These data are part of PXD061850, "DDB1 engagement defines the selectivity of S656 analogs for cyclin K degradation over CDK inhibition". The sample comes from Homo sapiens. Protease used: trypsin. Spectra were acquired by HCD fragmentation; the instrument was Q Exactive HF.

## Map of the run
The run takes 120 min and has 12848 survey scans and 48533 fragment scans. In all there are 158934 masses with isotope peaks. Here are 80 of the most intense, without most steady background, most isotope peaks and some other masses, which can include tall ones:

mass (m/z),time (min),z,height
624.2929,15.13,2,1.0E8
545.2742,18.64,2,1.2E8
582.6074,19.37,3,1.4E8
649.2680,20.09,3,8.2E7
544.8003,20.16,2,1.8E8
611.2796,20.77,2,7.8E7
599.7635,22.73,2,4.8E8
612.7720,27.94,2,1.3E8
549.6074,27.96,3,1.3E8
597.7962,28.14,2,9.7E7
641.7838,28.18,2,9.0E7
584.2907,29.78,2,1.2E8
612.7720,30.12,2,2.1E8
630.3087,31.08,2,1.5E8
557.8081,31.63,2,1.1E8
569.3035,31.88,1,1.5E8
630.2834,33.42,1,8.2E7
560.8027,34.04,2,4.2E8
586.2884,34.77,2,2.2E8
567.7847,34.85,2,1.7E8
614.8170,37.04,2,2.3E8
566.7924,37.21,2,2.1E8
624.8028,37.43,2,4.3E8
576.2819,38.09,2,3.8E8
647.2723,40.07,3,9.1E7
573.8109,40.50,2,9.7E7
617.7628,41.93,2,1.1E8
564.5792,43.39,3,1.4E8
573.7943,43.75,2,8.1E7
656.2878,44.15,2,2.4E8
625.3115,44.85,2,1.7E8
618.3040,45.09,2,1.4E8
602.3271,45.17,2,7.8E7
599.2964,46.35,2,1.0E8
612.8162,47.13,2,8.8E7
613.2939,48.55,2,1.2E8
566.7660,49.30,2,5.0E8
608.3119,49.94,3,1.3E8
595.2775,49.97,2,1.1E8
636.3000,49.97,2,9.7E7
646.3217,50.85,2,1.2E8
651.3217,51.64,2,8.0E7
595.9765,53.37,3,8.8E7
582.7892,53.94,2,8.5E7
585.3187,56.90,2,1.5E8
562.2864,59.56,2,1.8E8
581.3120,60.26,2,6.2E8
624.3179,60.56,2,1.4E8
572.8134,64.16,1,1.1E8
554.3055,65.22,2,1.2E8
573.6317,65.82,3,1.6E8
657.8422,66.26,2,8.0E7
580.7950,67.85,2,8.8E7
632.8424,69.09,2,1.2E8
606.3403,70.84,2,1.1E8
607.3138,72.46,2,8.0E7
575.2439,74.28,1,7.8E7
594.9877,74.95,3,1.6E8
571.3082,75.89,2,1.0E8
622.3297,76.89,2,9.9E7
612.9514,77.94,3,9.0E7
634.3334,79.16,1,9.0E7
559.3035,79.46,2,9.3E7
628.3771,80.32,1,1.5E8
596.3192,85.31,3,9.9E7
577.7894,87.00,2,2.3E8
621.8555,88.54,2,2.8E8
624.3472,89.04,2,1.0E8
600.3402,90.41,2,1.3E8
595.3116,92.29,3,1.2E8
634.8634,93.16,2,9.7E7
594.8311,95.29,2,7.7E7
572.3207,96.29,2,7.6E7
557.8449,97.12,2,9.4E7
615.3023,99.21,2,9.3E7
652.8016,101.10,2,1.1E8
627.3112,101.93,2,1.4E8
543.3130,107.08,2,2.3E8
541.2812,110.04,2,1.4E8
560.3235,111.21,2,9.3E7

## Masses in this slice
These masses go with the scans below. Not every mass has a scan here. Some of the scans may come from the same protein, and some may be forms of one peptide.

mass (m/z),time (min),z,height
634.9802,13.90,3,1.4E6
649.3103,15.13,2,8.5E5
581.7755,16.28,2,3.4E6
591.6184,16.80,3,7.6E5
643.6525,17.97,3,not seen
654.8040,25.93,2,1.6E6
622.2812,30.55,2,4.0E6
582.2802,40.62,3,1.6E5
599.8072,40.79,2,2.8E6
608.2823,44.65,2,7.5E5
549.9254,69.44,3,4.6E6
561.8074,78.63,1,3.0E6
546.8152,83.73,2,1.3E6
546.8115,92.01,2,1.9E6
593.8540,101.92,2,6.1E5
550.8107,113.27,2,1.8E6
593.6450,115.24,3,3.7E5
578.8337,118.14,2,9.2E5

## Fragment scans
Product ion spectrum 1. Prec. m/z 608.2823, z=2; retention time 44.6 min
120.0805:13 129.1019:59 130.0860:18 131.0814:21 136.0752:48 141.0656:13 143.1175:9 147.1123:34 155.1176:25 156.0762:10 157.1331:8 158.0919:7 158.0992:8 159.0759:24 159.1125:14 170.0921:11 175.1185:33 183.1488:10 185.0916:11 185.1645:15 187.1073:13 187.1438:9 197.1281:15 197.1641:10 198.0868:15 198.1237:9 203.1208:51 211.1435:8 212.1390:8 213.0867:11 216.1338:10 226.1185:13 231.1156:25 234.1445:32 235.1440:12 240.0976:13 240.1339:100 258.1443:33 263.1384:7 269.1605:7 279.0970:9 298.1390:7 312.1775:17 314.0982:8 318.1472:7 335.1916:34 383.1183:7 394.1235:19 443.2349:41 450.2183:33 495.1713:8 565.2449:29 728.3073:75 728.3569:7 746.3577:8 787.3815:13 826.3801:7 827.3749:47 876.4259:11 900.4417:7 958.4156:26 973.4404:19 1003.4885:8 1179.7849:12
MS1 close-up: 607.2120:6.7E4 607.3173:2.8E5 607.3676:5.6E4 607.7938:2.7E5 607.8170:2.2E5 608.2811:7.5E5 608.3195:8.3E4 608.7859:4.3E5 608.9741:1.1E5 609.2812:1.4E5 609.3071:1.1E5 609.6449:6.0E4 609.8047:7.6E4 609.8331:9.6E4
Putative peptide: ASVMVYDDTSK (almost certain)
Fragment ions: 240.13 is b3-H2O; 728.31 is y6; 129.10 is y1-H2O; 203.12 is int(VM-CO); 136.08 is imm Y; 827.37 is y7; 335.19 is y3; 147.11 is y1; 450.22 is y4; 258.14 is b3; 234.14 is y2; 565.24 is y5; 958.42 is y8; 231.12 is int(VM); 159.08 is b2; 131.08 is a2; 394.12 is int(YDD); 130.09 is y1-NH3; 159.11 is int(SV-CO); 187.11 is int(SV); 141.07 is b2-H2O; 235.14 is int(VY-CO); 216.13 is y2-H2O; 279.10 is int(YD); 495.17 is int(YDDT); 263.14 is int(VY); 318.15 is int(SVM)

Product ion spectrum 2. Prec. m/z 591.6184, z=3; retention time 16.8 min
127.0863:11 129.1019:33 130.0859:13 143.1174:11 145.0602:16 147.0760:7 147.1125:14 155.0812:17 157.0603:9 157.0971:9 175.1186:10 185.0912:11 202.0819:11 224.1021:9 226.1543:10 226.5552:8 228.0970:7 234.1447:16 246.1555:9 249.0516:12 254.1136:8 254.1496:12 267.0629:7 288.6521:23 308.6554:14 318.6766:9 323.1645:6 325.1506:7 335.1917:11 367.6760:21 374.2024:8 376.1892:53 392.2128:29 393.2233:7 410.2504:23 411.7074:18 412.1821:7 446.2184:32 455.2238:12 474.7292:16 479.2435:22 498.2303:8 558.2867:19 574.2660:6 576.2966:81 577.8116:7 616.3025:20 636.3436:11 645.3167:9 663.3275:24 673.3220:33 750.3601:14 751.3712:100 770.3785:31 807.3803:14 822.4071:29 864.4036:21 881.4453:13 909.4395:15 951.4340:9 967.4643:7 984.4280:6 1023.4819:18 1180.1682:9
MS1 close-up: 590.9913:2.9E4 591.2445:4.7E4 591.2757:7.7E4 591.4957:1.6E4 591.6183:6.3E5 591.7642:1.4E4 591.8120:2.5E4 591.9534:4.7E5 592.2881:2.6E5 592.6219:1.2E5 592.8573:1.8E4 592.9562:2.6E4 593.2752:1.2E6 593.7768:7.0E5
Putative peptide: [Delta:H(2)C(2)]-VQRPEDASGGSSPSGTSK (highly likely)
Fragment ions: 751.37 is b6; 576.30 is y6; 376.19 is b6²⁺; 129.10 is y1-H2O; 446.22 is b8-H2O²⁺; 392.21 is y4; 822.41 is b7; 663.33 is y7; 288.65 is y6²⁺; 410.25 is b3; 479.24 is y5; 367.68 is b6-NH3²⁺; 864.40 is y10; 558.29 is y6-H2O; 411.71 is b7²⁺; 1023.48 is b10; 234.14 is y2; 145.06 is int(SG); 474.73 is b9-H2O²⁺; 909.44 is b8; 750.36 is y8; 807.38 is y9; 147.11 is y1; 130.09 is y1-NH3; 881.45 is a8; 455.22 is b8²⁺; 254.15 is b2; 202.08 is int(SGG); 185.09 is int(SP); 335.19 is y3; 636.34 is b5; 226.15 is a2; 318.68 is b5²⁺; 157.10 is int(SP-CO); 951.43 is y11; 645.32 is y7-H2O; 498.23 is int(RPED); 374.20 is y4-H2O; 393.22 is b3-NH3; 323.16 is y7-H2O²⁺

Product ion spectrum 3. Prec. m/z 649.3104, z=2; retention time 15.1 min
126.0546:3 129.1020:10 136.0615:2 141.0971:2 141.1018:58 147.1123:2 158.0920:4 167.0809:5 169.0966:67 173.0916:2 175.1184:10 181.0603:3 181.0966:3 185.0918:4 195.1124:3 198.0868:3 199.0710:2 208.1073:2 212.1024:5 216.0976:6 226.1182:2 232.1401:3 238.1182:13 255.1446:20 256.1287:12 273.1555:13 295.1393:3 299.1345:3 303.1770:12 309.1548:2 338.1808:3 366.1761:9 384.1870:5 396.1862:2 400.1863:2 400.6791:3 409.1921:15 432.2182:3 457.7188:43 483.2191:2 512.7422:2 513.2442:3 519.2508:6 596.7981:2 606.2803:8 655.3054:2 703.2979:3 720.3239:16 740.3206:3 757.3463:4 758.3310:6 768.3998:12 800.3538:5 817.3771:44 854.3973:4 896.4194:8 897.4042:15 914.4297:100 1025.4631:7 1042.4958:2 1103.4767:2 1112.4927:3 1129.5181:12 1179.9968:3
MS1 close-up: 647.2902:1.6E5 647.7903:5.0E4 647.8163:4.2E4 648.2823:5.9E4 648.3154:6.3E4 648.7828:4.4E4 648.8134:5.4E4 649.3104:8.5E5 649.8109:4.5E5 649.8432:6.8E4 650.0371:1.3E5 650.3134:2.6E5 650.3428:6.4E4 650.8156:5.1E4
Putative peptide: [Delta:H(2)C(2)]-AASQPPNSSEAGR (highly likely)
Fragment ions: 914.43 is y9; 169.10 is b2; 141.10 is a2; 817.38 is y8; 457.72 is y9²⁺; 720.32 is y7; 897.40 is y9-NH3; 409.19 is y8²⁺; 238.12 is b3-H2O; 303.18 is y3; 1129.52 is y11; 256.13 is b3; 175.12 is y1; 366.18 is b4-H2O; 896.42 is y9-H2O; 606.28 is y6; 1025.46 is y10-NH3; 519.25 is y5; 216.10 is int(SQ); 212.10 is int(PN); 384.19 is b4; 800.35 is y8-NH3; 158.09 is y1-NH3; 1112.49 is y11-NH3; 299.13 is int(PNS); 400.68 is y8-NH3²⁺; 432.22 is y4; 232.14 is y2; 703.30 is y7-NH3; 195.11 is int(PP); 198.09 is int(SQ-H2O); 513.24 is y10-H2O²⁺+i; 309.15 is int(PPN); 512.74 is y10-H2O²⁺; 226.12 is int(QP); 400.19 is y8-H2O²⁺; 396.19 is int(PPNS); 483.22 is int(PPNSS); 1042.50 is y10

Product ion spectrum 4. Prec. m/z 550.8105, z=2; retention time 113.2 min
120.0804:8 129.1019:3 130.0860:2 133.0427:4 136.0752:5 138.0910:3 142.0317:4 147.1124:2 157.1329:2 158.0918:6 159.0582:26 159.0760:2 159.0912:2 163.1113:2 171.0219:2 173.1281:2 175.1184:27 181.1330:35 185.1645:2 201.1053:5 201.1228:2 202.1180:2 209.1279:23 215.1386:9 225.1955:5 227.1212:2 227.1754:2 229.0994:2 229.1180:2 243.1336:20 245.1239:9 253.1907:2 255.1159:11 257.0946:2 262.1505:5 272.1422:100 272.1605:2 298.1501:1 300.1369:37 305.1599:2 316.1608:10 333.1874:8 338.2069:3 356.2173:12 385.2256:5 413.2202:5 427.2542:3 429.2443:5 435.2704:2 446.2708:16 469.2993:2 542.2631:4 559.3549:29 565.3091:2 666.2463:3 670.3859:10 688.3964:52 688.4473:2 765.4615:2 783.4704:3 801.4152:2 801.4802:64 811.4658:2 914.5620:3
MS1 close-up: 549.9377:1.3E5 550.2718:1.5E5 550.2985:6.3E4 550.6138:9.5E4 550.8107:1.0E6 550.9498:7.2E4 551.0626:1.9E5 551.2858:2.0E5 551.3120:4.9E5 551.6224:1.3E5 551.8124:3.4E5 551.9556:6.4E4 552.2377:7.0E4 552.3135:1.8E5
Putative peptide: [Delta:H(2)C(2)]-C[Carbamidomethyl]LIEILASR (highly likely)
Fragment ions: 272.14 is a2; 801.48 is y7; 688.40 is y6; 300.14 is b2; 559.35 is y5; 175.12 is y1; 159.06 is a1; 243.13 is int(IE); 446.27 is y4; 356.22 is int(LIE); 316.16 is y3-NH3; 670.39 is y6-H2O; 245.12 is y2-NH3; 215.14 is int(IE-CO); 333.19 is y3; 158.09 is y1-NH3; 385.23 is a3; 413.22 is b3; 262.15 is y2; 429.24 is y4-NH3; 542.26 is b4; 133.04 is imm C(cam); 783.47 is y7-H2O; 427.25 is int(EILA); 914.56 is y8; 338.21 is int(LIE-H2O); 227.18 is int(LI); 272.16 is int(LAS); 159.08 is int(AS); 469.30 is int(LIEI)

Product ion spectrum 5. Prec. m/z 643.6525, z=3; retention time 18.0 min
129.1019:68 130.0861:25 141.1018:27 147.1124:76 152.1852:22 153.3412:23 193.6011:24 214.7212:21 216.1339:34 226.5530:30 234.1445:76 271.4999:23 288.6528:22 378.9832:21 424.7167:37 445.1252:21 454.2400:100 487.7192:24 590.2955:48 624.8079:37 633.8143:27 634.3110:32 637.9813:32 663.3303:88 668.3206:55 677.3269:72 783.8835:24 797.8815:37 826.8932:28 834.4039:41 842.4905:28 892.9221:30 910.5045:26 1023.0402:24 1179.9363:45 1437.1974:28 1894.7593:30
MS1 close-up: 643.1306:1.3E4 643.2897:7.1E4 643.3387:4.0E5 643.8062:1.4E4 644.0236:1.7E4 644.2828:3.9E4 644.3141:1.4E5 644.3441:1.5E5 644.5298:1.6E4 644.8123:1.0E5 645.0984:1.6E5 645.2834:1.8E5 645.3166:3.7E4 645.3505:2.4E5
Putative peptide: [Delta:H(2)C(2)]-RVQRPEDASGGSSPSGTSK (less likely)
Fragment ions: 454.24 is b7²⁺; 663.33 is y7; 234.14 is y2; 147.11 is y1; 677.33 is b13²⁺; 129.10 is y1-H2O; 668.32 is b13-H2O²⁺; 590.30 is b11²⁺; 797.88 is b16²⁺; 624.81 is b12-H2O²⁺; 216.13 is y2-H2O; 634.31 is b12²⁺+i; 637.98 is precursor-NH3³⁺; 633.81 is b12²⁺; 130.09 is y1-NH3; 288.65 is y6²⁺

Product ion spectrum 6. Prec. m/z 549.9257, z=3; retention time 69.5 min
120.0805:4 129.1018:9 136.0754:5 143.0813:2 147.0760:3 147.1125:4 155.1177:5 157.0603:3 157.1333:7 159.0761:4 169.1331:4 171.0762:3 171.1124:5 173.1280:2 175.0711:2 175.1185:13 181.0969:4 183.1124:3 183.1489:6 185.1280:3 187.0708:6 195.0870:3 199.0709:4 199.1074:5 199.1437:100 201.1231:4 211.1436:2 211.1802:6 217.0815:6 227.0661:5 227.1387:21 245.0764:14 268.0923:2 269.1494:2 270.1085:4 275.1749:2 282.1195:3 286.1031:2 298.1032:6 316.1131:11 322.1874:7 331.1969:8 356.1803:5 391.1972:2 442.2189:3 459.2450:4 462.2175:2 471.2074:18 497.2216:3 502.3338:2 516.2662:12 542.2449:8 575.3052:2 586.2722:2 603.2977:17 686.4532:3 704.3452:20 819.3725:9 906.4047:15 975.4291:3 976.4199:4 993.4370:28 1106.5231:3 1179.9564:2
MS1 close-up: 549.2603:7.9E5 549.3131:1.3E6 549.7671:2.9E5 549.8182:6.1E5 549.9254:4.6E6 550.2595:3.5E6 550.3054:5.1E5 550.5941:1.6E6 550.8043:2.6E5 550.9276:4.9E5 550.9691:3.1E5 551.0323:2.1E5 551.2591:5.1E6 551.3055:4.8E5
Putative peptide: [Delta:H(2)C(2)]-SLEDALSSDTSGHFR (highly likely)
Fragment ions: 199.14 is a2; 993.44 is y9; 227.14 is b2; 704.35 is y6; 471.21 is b4; 603.30 is y5; 906.40 is y8; 245.08 is int(ED); 175.12 is y1; 516.27 is y4; 316.11 is int(EDA); 819.37 is y7; 542.24 is b5; 322.19 is y2; 157.13 is int(AL-CO); 217.08 is int(DT); 187.07 is int(DA); 298.10 is int(EDA-H2O); 227.07 is int(ED-H2O); 356.18 is b3; 199.07 is int(DT-H2O); 201.12 is int(LS); 159.08 is int(DA-CO); 120.08 is imm F; 459.25 is y3; 975.43 is y9-H2O; 1106.52 is y10; 282.12 is int(SGH); 442.22 is y3-NH3; 497.22 is y9²⁺; 157.06 is int(SS-H2O); 183.11 is int(LS-H2O); 147.08 is int(SS-CO); 195.09 is int(GH); 185.13 is int(AL); 173.13 is int(LS-CO); 175.07 is int(SS); 586.27 is y5-NH3

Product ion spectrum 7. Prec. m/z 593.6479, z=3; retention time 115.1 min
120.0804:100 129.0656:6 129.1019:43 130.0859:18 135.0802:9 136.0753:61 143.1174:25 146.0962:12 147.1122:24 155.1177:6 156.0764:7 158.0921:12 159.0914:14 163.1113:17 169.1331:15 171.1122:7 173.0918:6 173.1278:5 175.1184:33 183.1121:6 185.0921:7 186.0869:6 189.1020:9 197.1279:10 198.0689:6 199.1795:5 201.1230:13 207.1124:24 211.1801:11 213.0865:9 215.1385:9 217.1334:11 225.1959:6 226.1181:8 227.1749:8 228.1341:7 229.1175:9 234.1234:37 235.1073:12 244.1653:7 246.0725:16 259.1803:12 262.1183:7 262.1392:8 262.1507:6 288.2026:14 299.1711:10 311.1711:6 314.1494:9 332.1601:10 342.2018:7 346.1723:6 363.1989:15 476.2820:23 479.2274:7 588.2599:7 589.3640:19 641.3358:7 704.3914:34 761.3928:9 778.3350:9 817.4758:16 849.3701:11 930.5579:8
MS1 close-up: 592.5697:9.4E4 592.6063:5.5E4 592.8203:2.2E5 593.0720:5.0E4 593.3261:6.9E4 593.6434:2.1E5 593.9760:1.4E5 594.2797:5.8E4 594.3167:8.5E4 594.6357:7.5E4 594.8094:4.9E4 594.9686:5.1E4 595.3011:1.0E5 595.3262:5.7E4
Putative peptide: [Carbamidomethyl]-GFGSDKEAILDIITSR (more likely than not)
Fragment ions: 120.08 is imm F; 234.12 is a2; 704.39 is y6; 175.12 is y1; 476.28 is y4; 589.36 is y5; 817.48 is y7; 363.20 is y3; 158.09 is y1-NH3; 849.37 is b8; 778.34 is b7; 930.56 is y8; 342.20 is int(ILD); 262.12 is b2; 346.17 is y3-NH3; 262.15 is y2

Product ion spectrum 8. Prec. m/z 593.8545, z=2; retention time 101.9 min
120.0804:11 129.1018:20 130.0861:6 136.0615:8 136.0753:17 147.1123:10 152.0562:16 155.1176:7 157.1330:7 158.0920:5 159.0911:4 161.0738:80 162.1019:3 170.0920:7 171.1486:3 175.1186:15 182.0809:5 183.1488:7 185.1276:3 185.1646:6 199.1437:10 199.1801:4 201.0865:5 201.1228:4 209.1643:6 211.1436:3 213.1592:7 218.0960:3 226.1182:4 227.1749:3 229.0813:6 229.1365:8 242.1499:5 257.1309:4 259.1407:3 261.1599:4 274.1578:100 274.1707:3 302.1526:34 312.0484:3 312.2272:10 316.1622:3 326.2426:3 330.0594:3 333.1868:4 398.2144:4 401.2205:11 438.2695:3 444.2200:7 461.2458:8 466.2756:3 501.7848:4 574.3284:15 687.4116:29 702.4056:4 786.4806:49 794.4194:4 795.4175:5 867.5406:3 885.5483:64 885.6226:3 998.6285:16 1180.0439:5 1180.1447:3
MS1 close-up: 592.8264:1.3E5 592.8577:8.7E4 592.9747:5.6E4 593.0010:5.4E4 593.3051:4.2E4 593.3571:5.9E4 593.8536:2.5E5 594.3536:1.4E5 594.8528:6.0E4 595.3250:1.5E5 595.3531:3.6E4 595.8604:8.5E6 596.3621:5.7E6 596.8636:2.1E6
Putative peptide: [Carbamidomethyl]-MLVVLLQGTR (more likely than not) / M[Carbamidomethyl]LVVLLQGTR (less likely)
Fragment ions for the first candidate: 274.16 is a2; 161.07 is a1; 885.55 is y8; 786.48 is y7; 302.15 is b2; 687.41 is y6; 998.63 is y9; 574.33 is y5; 175.12 is y1; 401.22 is b3; 312.23 is int(LVV); 199.14 is int(VV); 461.25 is y4; 213.16 is int(LV); 444.22 is y4-NH3; 185.16 is int(LV-CO); 158.09 is y1-NH3; 242.15 is int(LQ); 199.18 is int(LL-CO); 333.19 is y3; 227.17 is int(LL); 326.24 is int(VLL); 867.54 is y8-H2O; 171.15 is int(VV-CO); 316.16 is y3-NH3; 259.14 is y2-NH3

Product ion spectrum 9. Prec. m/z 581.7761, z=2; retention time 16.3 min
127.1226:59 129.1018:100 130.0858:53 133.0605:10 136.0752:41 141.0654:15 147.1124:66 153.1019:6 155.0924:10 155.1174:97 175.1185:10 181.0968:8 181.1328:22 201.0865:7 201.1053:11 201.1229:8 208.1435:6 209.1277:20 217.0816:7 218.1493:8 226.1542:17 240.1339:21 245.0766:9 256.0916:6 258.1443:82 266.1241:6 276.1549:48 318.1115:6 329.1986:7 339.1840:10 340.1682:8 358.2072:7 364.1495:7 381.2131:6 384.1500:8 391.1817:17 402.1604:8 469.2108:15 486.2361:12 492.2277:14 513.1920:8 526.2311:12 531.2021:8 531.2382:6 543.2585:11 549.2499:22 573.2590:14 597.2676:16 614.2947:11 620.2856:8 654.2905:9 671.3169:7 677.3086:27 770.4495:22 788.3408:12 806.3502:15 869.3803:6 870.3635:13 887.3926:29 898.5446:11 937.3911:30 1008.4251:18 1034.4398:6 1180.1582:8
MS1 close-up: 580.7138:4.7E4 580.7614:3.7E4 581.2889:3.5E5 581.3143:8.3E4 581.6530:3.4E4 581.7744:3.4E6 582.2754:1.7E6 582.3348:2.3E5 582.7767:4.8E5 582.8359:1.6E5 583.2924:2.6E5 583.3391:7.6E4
Putative peptide: [Delta:H(2)C(2)]-KAMEGAGTDEK (highly likely)
Fragment ions: 129.10 is y1-H2O; 155.12 is b1; 258.14 is y2-H2O; 147.11 is y1; 127.12 is a1; 130.09 is y1-NH3; 276.15 is y2; 937.39 is y9; 887.39 is b9; 677.31 is y7; 549.25 is y5; 209.13 is b2-NH3; 1008.43 is y10; 226.15 is b2; 391.18 is y3; 597.27 is b6-NH3; 469.21 is b4-NH3; 806.35 is y8; 573.26 is precursor-NH3²⁺; 492.23 is y4; 870.36 is b9-NH3; 788.34 is y8-H2O; 486.24 is b4; 526.23 is b5-NH3; 614.29 is b6; 543.26 is b5; 339.18 is b3-H2O; 654.29 is b7-NH3; 245.08 is int(DE); 340.17 is b3-NH3; 620.29 is y6; 329.20 is a3; 217.08 is int(TD); 671.32 is b7; 208.14 is b2-H2O; 531.24 is y5-H2O; 266.12 is y5-H2O²⁺; 318.11 is int(MEG); 869.38 is b9-H2O

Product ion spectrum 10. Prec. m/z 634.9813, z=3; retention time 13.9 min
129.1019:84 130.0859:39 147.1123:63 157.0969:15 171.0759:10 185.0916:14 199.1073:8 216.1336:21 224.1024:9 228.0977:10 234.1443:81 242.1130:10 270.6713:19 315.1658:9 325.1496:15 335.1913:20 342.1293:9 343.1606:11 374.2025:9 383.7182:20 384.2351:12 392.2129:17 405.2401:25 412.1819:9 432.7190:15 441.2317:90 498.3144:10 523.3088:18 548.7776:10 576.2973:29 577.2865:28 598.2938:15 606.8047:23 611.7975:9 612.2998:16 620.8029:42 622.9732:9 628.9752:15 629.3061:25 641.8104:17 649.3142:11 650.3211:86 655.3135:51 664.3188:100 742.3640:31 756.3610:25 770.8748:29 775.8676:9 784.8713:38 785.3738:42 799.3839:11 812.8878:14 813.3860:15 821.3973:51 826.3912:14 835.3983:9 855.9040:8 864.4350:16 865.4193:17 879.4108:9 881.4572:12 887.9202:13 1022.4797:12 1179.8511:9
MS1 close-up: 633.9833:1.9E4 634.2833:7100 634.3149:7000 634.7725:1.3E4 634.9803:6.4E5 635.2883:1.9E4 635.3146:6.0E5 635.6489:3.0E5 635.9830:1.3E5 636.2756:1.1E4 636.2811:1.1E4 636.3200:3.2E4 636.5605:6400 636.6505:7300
Compared with scan 2, this peptide measures about 130.09 Da heavier. The peaks in common include scan 2's y1, y2, y3, y4 and y6. Shifted by that mass, divided by the ion's charge: scan 2's b2 to 384.24 (b3 here), b5²⁺ to 383.72 (b6²⁺ here), b6 to 881.46 (b7 here), b6²⁺ to 441.23 (b7²⁺ here).
Putative peptide: RVQRPEDASGGSSPSGTSK (almost certain)
Fragment ions: 664.32 is b13²⁺; 441.23 is b7²⁺; 129.10 is y1-H2O; 234.14 is y2; 147.11 is y1; 655.31 is b13-H2O²⁺; 785.37 is b16²⁺+i; 620.80 is b12²⁺; 130.09 is y1-NH3; 784.87 is b16²⁺; 576.30 is y6; 577.29 is b11²⁺; 629.31 is precursor-NH3³⁺; 756.36 is b15²⁺; 216.13 is y2-H2O; 383.72 is b6²⁺; 335.19 is y3; 270.67 is b4²⁺; 523.31 is b4-NH3; 392.21 is y4; 864.44 is b7-NH3; 628.98 is precursor-H2O³⁺; 432.72 is b7-NH3²⁺; 157.10 is int(SP-CO); 185.09 is int(SP); 826.39 is b17-H2O²⁺; 1022.48 is y12; 881.46 is b7; 384.24 is b3; 343.16 is int(PSGT); 548.78 is b10²⁺; 242.11 is int(PSG); 611.80 is b12-H2O²⁺; 374.20 is y4-H2O; 342.13 is int(PED); 835.40 is b17²⁺; 775.87 is b16-H2O²⁺; 224.10 is int(PSG-H2O)

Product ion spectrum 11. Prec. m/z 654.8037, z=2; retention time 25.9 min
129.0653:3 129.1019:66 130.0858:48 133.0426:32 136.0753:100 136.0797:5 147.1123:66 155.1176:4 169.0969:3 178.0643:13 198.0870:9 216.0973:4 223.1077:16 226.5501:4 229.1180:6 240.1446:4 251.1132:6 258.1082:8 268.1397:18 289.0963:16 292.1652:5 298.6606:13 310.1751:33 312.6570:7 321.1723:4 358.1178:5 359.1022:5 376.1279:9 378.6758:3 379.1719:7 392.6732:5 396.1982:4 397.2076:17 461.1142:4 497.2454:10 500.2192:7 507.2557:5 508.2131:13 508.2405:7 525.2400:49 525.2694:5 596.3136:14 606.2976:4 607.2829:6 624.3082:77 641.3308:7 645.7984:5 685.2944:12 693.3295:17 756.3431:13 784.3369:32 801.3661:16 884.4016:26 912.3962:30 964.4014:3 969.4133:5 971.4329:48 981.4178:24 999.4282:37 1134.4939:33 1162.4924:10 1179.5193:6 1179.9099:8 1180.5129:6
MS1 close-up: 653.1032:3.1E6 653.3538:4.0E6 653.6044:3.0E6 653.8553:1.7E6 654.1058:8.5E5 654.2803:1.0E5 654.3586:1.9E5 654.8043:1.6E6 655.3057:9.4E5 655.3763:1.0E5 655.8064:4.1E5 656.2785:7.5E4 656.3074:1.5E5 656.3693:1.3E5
Putative peptide: [Gln->pyro-Glu]-QRQEVC[Carbamidomethyl]QSYK (almost certain)
Fragment ions: 136.08 is imm Y; 624.31 is b5; 147.11 is y1; 129.10 is y1-H2O; 525.24 is b4; 971.43 is a8; 130.09 is y1-NH3; 999.43 is b8; 1134.49 is a9; 310.18 is y2; 784.34 is b6; 133.04 is imm C(cam); 912.40 is b7; 884.40 is a7; 981.42 is b8-H2O; 268.14 is b2; 397.21 is y3; 289.10 is int(C[Carbamidomethyl]Q); 596.31 is a5; 756.34 is a6; 508.21 is b4-NH3; 685.29 is y5; 1162.49 is b9; 497.25 is a4; 376.13 is int(C[Carbamidomethyl]QS); 198.09 is int(QS-H2O); 258.11 is int(QE); 312.66 is b5²⁺; 508.24 is y4-NH3; 379.17 is b3-NH3; 500.22 is b8²⁺; 607.28 is b5-NH3; 229.12 is int(EV); 251.11 is b2-NH3; 292.17 is y2-H2O; 525.27 is y4; 358.12 is int(C[Carbamidomethyl]QS-H2O); 507.26 is y4-H2O; 645.80 is precursor-H2O²⁺; 392.67 is b6²⁺; 606.30 is b5-H2O; 396.20 is b3; 216.10 is int(QS); 240.14 is a2

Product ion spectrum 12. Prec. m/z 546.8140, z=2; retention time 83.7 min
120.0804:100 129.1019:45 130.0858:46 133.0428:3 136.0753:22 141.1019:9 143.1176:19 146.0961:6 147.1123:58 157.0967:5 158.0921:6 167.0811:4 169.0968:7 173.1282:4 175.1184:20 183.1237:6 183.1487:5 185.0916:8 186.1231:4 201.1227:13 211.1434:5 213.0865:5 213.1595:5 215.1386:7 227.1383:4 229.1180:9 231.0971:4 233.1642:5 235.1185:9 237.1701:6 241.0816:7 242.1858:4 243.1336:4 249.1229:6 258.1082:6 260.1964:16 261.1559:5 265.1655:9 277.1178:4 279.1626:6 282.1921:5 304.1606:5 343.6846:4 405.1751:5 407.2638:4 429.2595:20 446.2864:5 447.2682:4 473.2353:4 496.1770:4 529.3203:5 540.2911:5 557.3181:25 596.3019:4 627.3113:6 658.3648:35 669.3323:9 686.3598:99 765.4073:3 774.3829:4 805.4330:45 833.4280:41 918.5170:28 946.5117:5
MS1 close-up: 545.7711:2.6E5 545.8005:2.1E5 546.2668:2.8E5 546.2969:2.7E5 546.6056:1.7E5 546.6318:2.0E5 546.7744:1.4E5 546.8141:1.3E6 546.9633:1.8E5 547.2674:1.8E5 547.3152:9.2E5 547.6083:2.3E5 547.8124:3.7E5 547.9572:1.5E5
Putative peptide: [Delta:H(2)C(2)]-RVFQEFIK (highly likely)
Fragment ions: 120.08 is imm F; 686.36 is b5; 147.11 is y1; 130.09 is y1-NH3; 129.10 is y1-H2O; 805.43 is a6; 833.43 is b6; 658.36 is a5; 918.52 is a7; 557.32 is b4; 429.26 is b3; 260.20 is y2; 669.33 is b5-NH3; 265.17 is b2-NH3; 183.12 is b1; 279.16 is b4²⁺; 258.11 is int(QE); 249.12 is int(EF-CO); 946.51 is b7; 405.18 is int(FQE); 282.19 is b2; 540.29 is b4-NH3; 529.32 is a4; 343.68 is b5²⁺; 277.12 is int(EF); 407.26 is y3; 242.19 is y2-H2O

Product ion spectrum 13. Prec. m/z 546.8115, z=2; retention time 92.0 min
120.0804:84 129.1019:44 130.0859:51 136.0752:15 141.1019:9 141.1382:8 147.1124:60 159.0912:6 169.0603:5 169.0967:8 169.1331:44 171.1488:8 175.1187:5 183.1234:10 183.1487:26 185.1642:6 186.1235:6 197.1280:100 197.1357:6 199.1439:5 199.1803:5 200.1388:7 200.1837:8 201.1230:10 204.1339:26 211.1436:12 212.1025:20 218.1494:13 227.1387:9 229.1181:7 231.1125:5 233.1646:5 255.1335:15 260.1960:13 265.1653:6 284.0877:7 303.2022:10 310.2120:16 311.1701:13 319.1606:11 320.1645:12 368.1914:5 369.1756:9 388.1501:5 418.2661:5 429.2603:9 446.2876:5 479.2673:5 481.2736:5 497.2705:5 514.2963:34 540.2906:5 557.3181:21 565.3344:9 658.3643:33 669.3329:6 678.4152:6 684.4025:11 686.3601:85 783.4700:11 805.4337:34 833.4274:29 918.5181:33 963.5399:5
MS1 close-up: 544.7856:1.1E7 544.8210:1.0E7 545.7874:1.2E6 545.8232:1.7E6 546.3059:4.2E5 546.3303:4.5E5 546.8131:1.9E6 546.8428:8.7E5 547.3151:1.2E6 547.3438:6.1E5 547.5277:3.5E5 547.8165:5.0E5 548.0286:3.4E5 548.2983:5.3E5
The same precursor as scan 12, but 8 min later. Shared peaks include that scan's b1, b3, b4, b5, b6, y1 and y2.
Putative peptide: [Delta:H(2)C(2)]-RVFQEFIK (highly likely)
Fragment ions: 686.36 is b5; 120.08 is imm F; 147.11 is y1; 130.09 is y1-NH3; 129.10 is y1-H2O; 805.43 is a6; 658.36 is a5; 833.43 is b6; 557.32 is b4; 260.20 is y2; 183.12 is b1; 429.26 is b3; 265.17 is b2-NH3; 669.33 is b5-NH3; 540.29 is b4-NH3

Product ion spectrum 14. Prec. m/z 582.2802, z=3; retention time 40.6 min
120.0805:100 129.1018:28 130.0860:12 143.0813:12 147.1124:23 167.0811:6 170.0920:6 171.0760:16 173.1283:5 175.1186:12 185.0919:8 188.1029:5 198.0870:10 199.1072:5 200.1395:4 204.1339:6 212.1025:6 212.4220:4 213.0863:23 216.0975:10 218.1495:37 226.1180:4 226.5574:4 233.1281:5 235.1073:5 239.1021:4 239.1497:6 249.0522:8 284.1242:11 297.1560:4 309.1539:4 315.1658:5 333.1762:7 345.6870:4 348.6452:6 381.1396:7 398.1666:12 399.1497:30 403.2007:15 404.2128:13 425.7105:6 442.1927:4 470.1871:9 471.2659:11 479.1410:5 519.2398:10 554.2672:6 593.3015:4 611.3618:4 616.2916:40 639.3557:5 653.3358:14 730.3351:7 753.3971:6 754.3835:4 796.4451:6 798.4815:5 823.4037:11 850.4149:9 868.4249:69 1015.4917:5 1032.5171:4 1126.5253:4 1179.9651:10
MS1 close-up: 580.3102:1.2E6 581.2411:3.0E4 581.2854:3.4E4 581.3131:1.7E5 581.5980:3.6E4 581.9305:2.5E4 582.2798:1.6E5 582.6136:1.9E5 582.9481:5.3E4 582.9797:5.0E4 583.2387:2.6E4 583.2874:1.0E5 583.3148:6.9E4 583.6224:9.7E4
Putative peptide: [Carbamidomethyl]-GTVRPANDFNPDADAK (more likely than not)
Fragment ions: 120.08 is imm F; 868.42 is b8; 616.29 is y6; 218.15 is y2; 399.15 is int(PDAD); 129.10 is y1-H2O; 213.09 is int(PD); 147.11 is y1; 404.21 is y4; 398.17 is int(PAND); 130.09 is y1-NH3; 284.12 is int(PDA); 471.27 is b4; 519.24 is y5; 216.10 is b2; 198.09 is b2-H2O; 470.19 is int(PDADA); 850.41 is b8-H2O; 185.09 is int(PD-CO); 730.34 is y7; 333.18 is y3; 212.10 is int(NP); 425.71 is b8-H2O²⁺; 753.40 is b7; 1015.49 is b9; 188.10 is a2; 315.17 is b3; 639.36 is b6; 611.36 is a6; 297.16 is b3-H2O; 200.14 is y2-H2O

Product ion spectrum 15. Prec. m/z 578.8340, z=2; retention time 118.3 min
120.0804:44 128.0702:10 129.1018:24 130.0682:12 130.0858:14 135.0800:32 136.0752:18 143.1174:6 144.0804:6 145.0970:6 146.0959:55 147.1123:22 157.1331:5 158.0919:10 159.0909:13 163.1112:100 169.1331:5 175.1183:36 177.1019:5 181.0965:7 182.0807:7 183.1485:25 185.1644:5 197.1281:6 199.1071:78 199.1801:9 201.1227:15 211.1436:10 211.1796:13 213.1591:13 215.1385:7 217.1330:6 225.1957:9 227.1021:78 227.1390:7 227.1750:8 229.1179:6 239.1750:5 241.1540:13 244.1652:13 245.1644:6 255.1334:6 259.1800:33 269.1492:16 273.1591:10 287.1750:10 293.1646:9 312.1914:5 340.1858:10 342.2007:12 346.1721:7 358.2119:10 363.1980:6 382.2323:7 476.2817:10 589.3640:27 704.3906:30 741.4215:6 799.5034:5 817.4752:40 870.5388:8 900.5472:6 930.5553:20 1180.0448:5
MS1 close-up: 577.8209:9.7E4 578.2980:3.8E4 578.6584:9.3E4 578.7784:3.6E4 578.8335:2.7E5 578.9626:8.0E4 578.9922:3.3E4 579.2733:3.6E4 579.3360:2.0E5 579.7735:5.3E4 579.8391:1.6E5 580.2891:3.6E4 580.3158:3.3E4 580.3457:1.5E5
Putative peptide: [Delta:H(2)C(2)]-EAILDIITSR (highly likely)
Fragment ions: 199.11 is a2; 227.10 is b2; 817.48 is y7; 175.12 is y1; 704.39 is y6; 589.36 is y5; 930.56 is y8; 342.20 is int(ILD); 340.19 is b3; 158.09 is y1-NH3; 128.07 is a1; 476.28 is y4; 346.17 is y3-NH3; 363.20 is y3; 312.19 is a3

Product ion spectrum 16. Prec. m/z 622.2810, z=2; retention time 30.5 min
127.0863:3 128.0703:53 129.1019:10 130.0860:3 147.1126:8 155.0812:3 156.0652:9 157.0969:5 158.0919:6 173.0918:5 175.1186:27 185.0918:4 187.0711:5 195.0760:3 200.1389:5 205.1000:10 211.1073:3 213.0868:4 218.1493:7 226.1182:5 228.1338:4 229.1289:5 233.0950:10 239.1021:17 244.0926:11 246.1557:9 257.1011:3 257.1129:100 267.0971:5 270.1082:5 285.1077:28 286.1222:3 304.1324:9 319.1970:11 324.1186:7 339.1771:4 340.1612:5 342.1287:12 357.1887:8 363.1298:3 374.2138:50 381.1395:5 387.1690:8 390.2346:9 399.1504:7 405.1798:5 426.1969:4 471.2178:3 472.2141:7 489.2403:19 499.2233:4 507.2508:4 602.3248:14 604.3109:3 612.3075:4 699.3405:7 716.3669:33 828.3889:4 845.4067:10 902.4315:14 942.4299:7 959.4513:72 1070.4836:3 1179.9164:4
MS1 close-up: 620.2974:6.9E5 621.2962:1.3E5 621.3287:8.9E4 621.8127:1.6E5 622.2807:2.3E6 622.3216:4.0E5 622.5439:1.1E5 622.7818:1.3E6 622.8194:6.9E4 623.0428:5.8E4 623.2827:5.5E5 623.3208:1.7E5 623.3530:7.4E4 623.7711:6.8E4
Putative peptide: [Delta:H(2)C(2)]-EEGGENLDQAR (highly likely)
Fragment ions: 257.11 is a2; 959.45 is y9; 128.07 is a1; 374.21 is y3; 716.37 is y6; 285.11 is b2; 175.12 is y1; 489.24 is y4; 602.32 is y5; 902.43 is y8; 342.13 is b3; 244.09 is int(EN); 845.41 is y7; 246.16 is y2; 156.07 is b1; 357.19 is y3-NH3; 942.43 is y9-NH3; 472.21 is y4-NH3; 399.15 is b4; 699.34 is y6-NH3; 324.12 is b3-H2O; 158.09 is y1-NH3; 267.10 is b2-H2O; 381.14 is b4-H2O; 200.14 is int(NL-CO); 229.13 is y2-NH3; 187.07 is int(EG); 828.39 is y7-NH3; 228.13 is int(NL); 471.22 is int(NLDQ); 1070.48 is y10-H2O

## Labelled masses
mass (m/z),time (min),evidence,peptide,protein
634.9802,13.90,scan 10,RVQRPEDASGGSSPSGTSK,EVL
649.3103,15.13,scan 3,[Delta:H(2)C(2)]-AASQPPNSSEAGR,EVL
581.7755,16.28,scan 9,[Delta:H(2)C(2)]-KAMEGAGTDEK,ANXA6
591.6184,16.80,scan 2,[Delta:H(2)C(2)]-VQRPEDASGGSSPSGTSK,EVL
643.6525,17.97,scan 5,[Delta:H(2)C(2)]-RVQRPEDASGGSSPSGTSK (only a guess),"EVL, if the peptide is right"
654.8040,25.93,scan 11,[Gln->pyro-Glu]-QRQEVC[Carbamidomethyl]QSYK,ANXA6
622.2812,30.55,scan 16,[Delta:H(2)C(2)]-EEGGENLDQAR,ANXA6
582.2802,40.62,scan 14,[Carbamidomethyl]-GTVRPANDFNPDADAK (uncertain),"ANXA6, if the peptide is right"
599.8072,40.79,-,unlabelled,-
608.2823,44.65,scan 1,ASVMVYDDTSK,EVL
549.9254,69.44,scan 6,[Delta:H(2)C(2)]-SLEDALSSDTSGHFR,ANXA6
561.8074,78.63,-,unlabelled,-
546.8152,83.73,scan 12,[Delta:H(2)C(2)]-RVFQEFIK,ANXA6
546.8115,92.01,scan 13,[Delta:H(2)C(2)]-RVFQEFIK,ANXA6
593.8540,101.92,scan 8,[Carbamidomethyl]-MLVVLLQGTR (site uncertain),ANXA6
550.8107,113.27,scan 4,[Delta:H(2)C(2)]-C[Carbamidomethyl]LIEILASR,ANXA6 (or a close relative)
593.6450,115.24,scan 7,[Carbamidomethyl]-GFGSDKEAILDIITSR (uncertain),"ANXA6, if the peptide is right"
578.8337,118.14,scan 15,[Delta:H(2)C(2)]-EAILDIITSR,ANXA6

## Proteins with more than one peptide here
- Scans 1, 2, 3 and 10: 4 peptides of Ena/VASP-like protein (EVL, Q9UI08). These scans cover residues 11-21, 234-252 and 311-323 of its 416 residues. Scan 5 may belong here too.
- Scans 4, 6, 8, 9, 11, 12, 13, 15 and 16: 8 peptides of Annexin A6 (ANXA6, P08133). These scans cover residues 41-50, 54-63, 114-122, 157-166, 446-456, 484-498, 510-520 and 561-568 of its 673 residues. 1 of the peptides could also come from a close relative. Scans 7 and 14 may belong here too.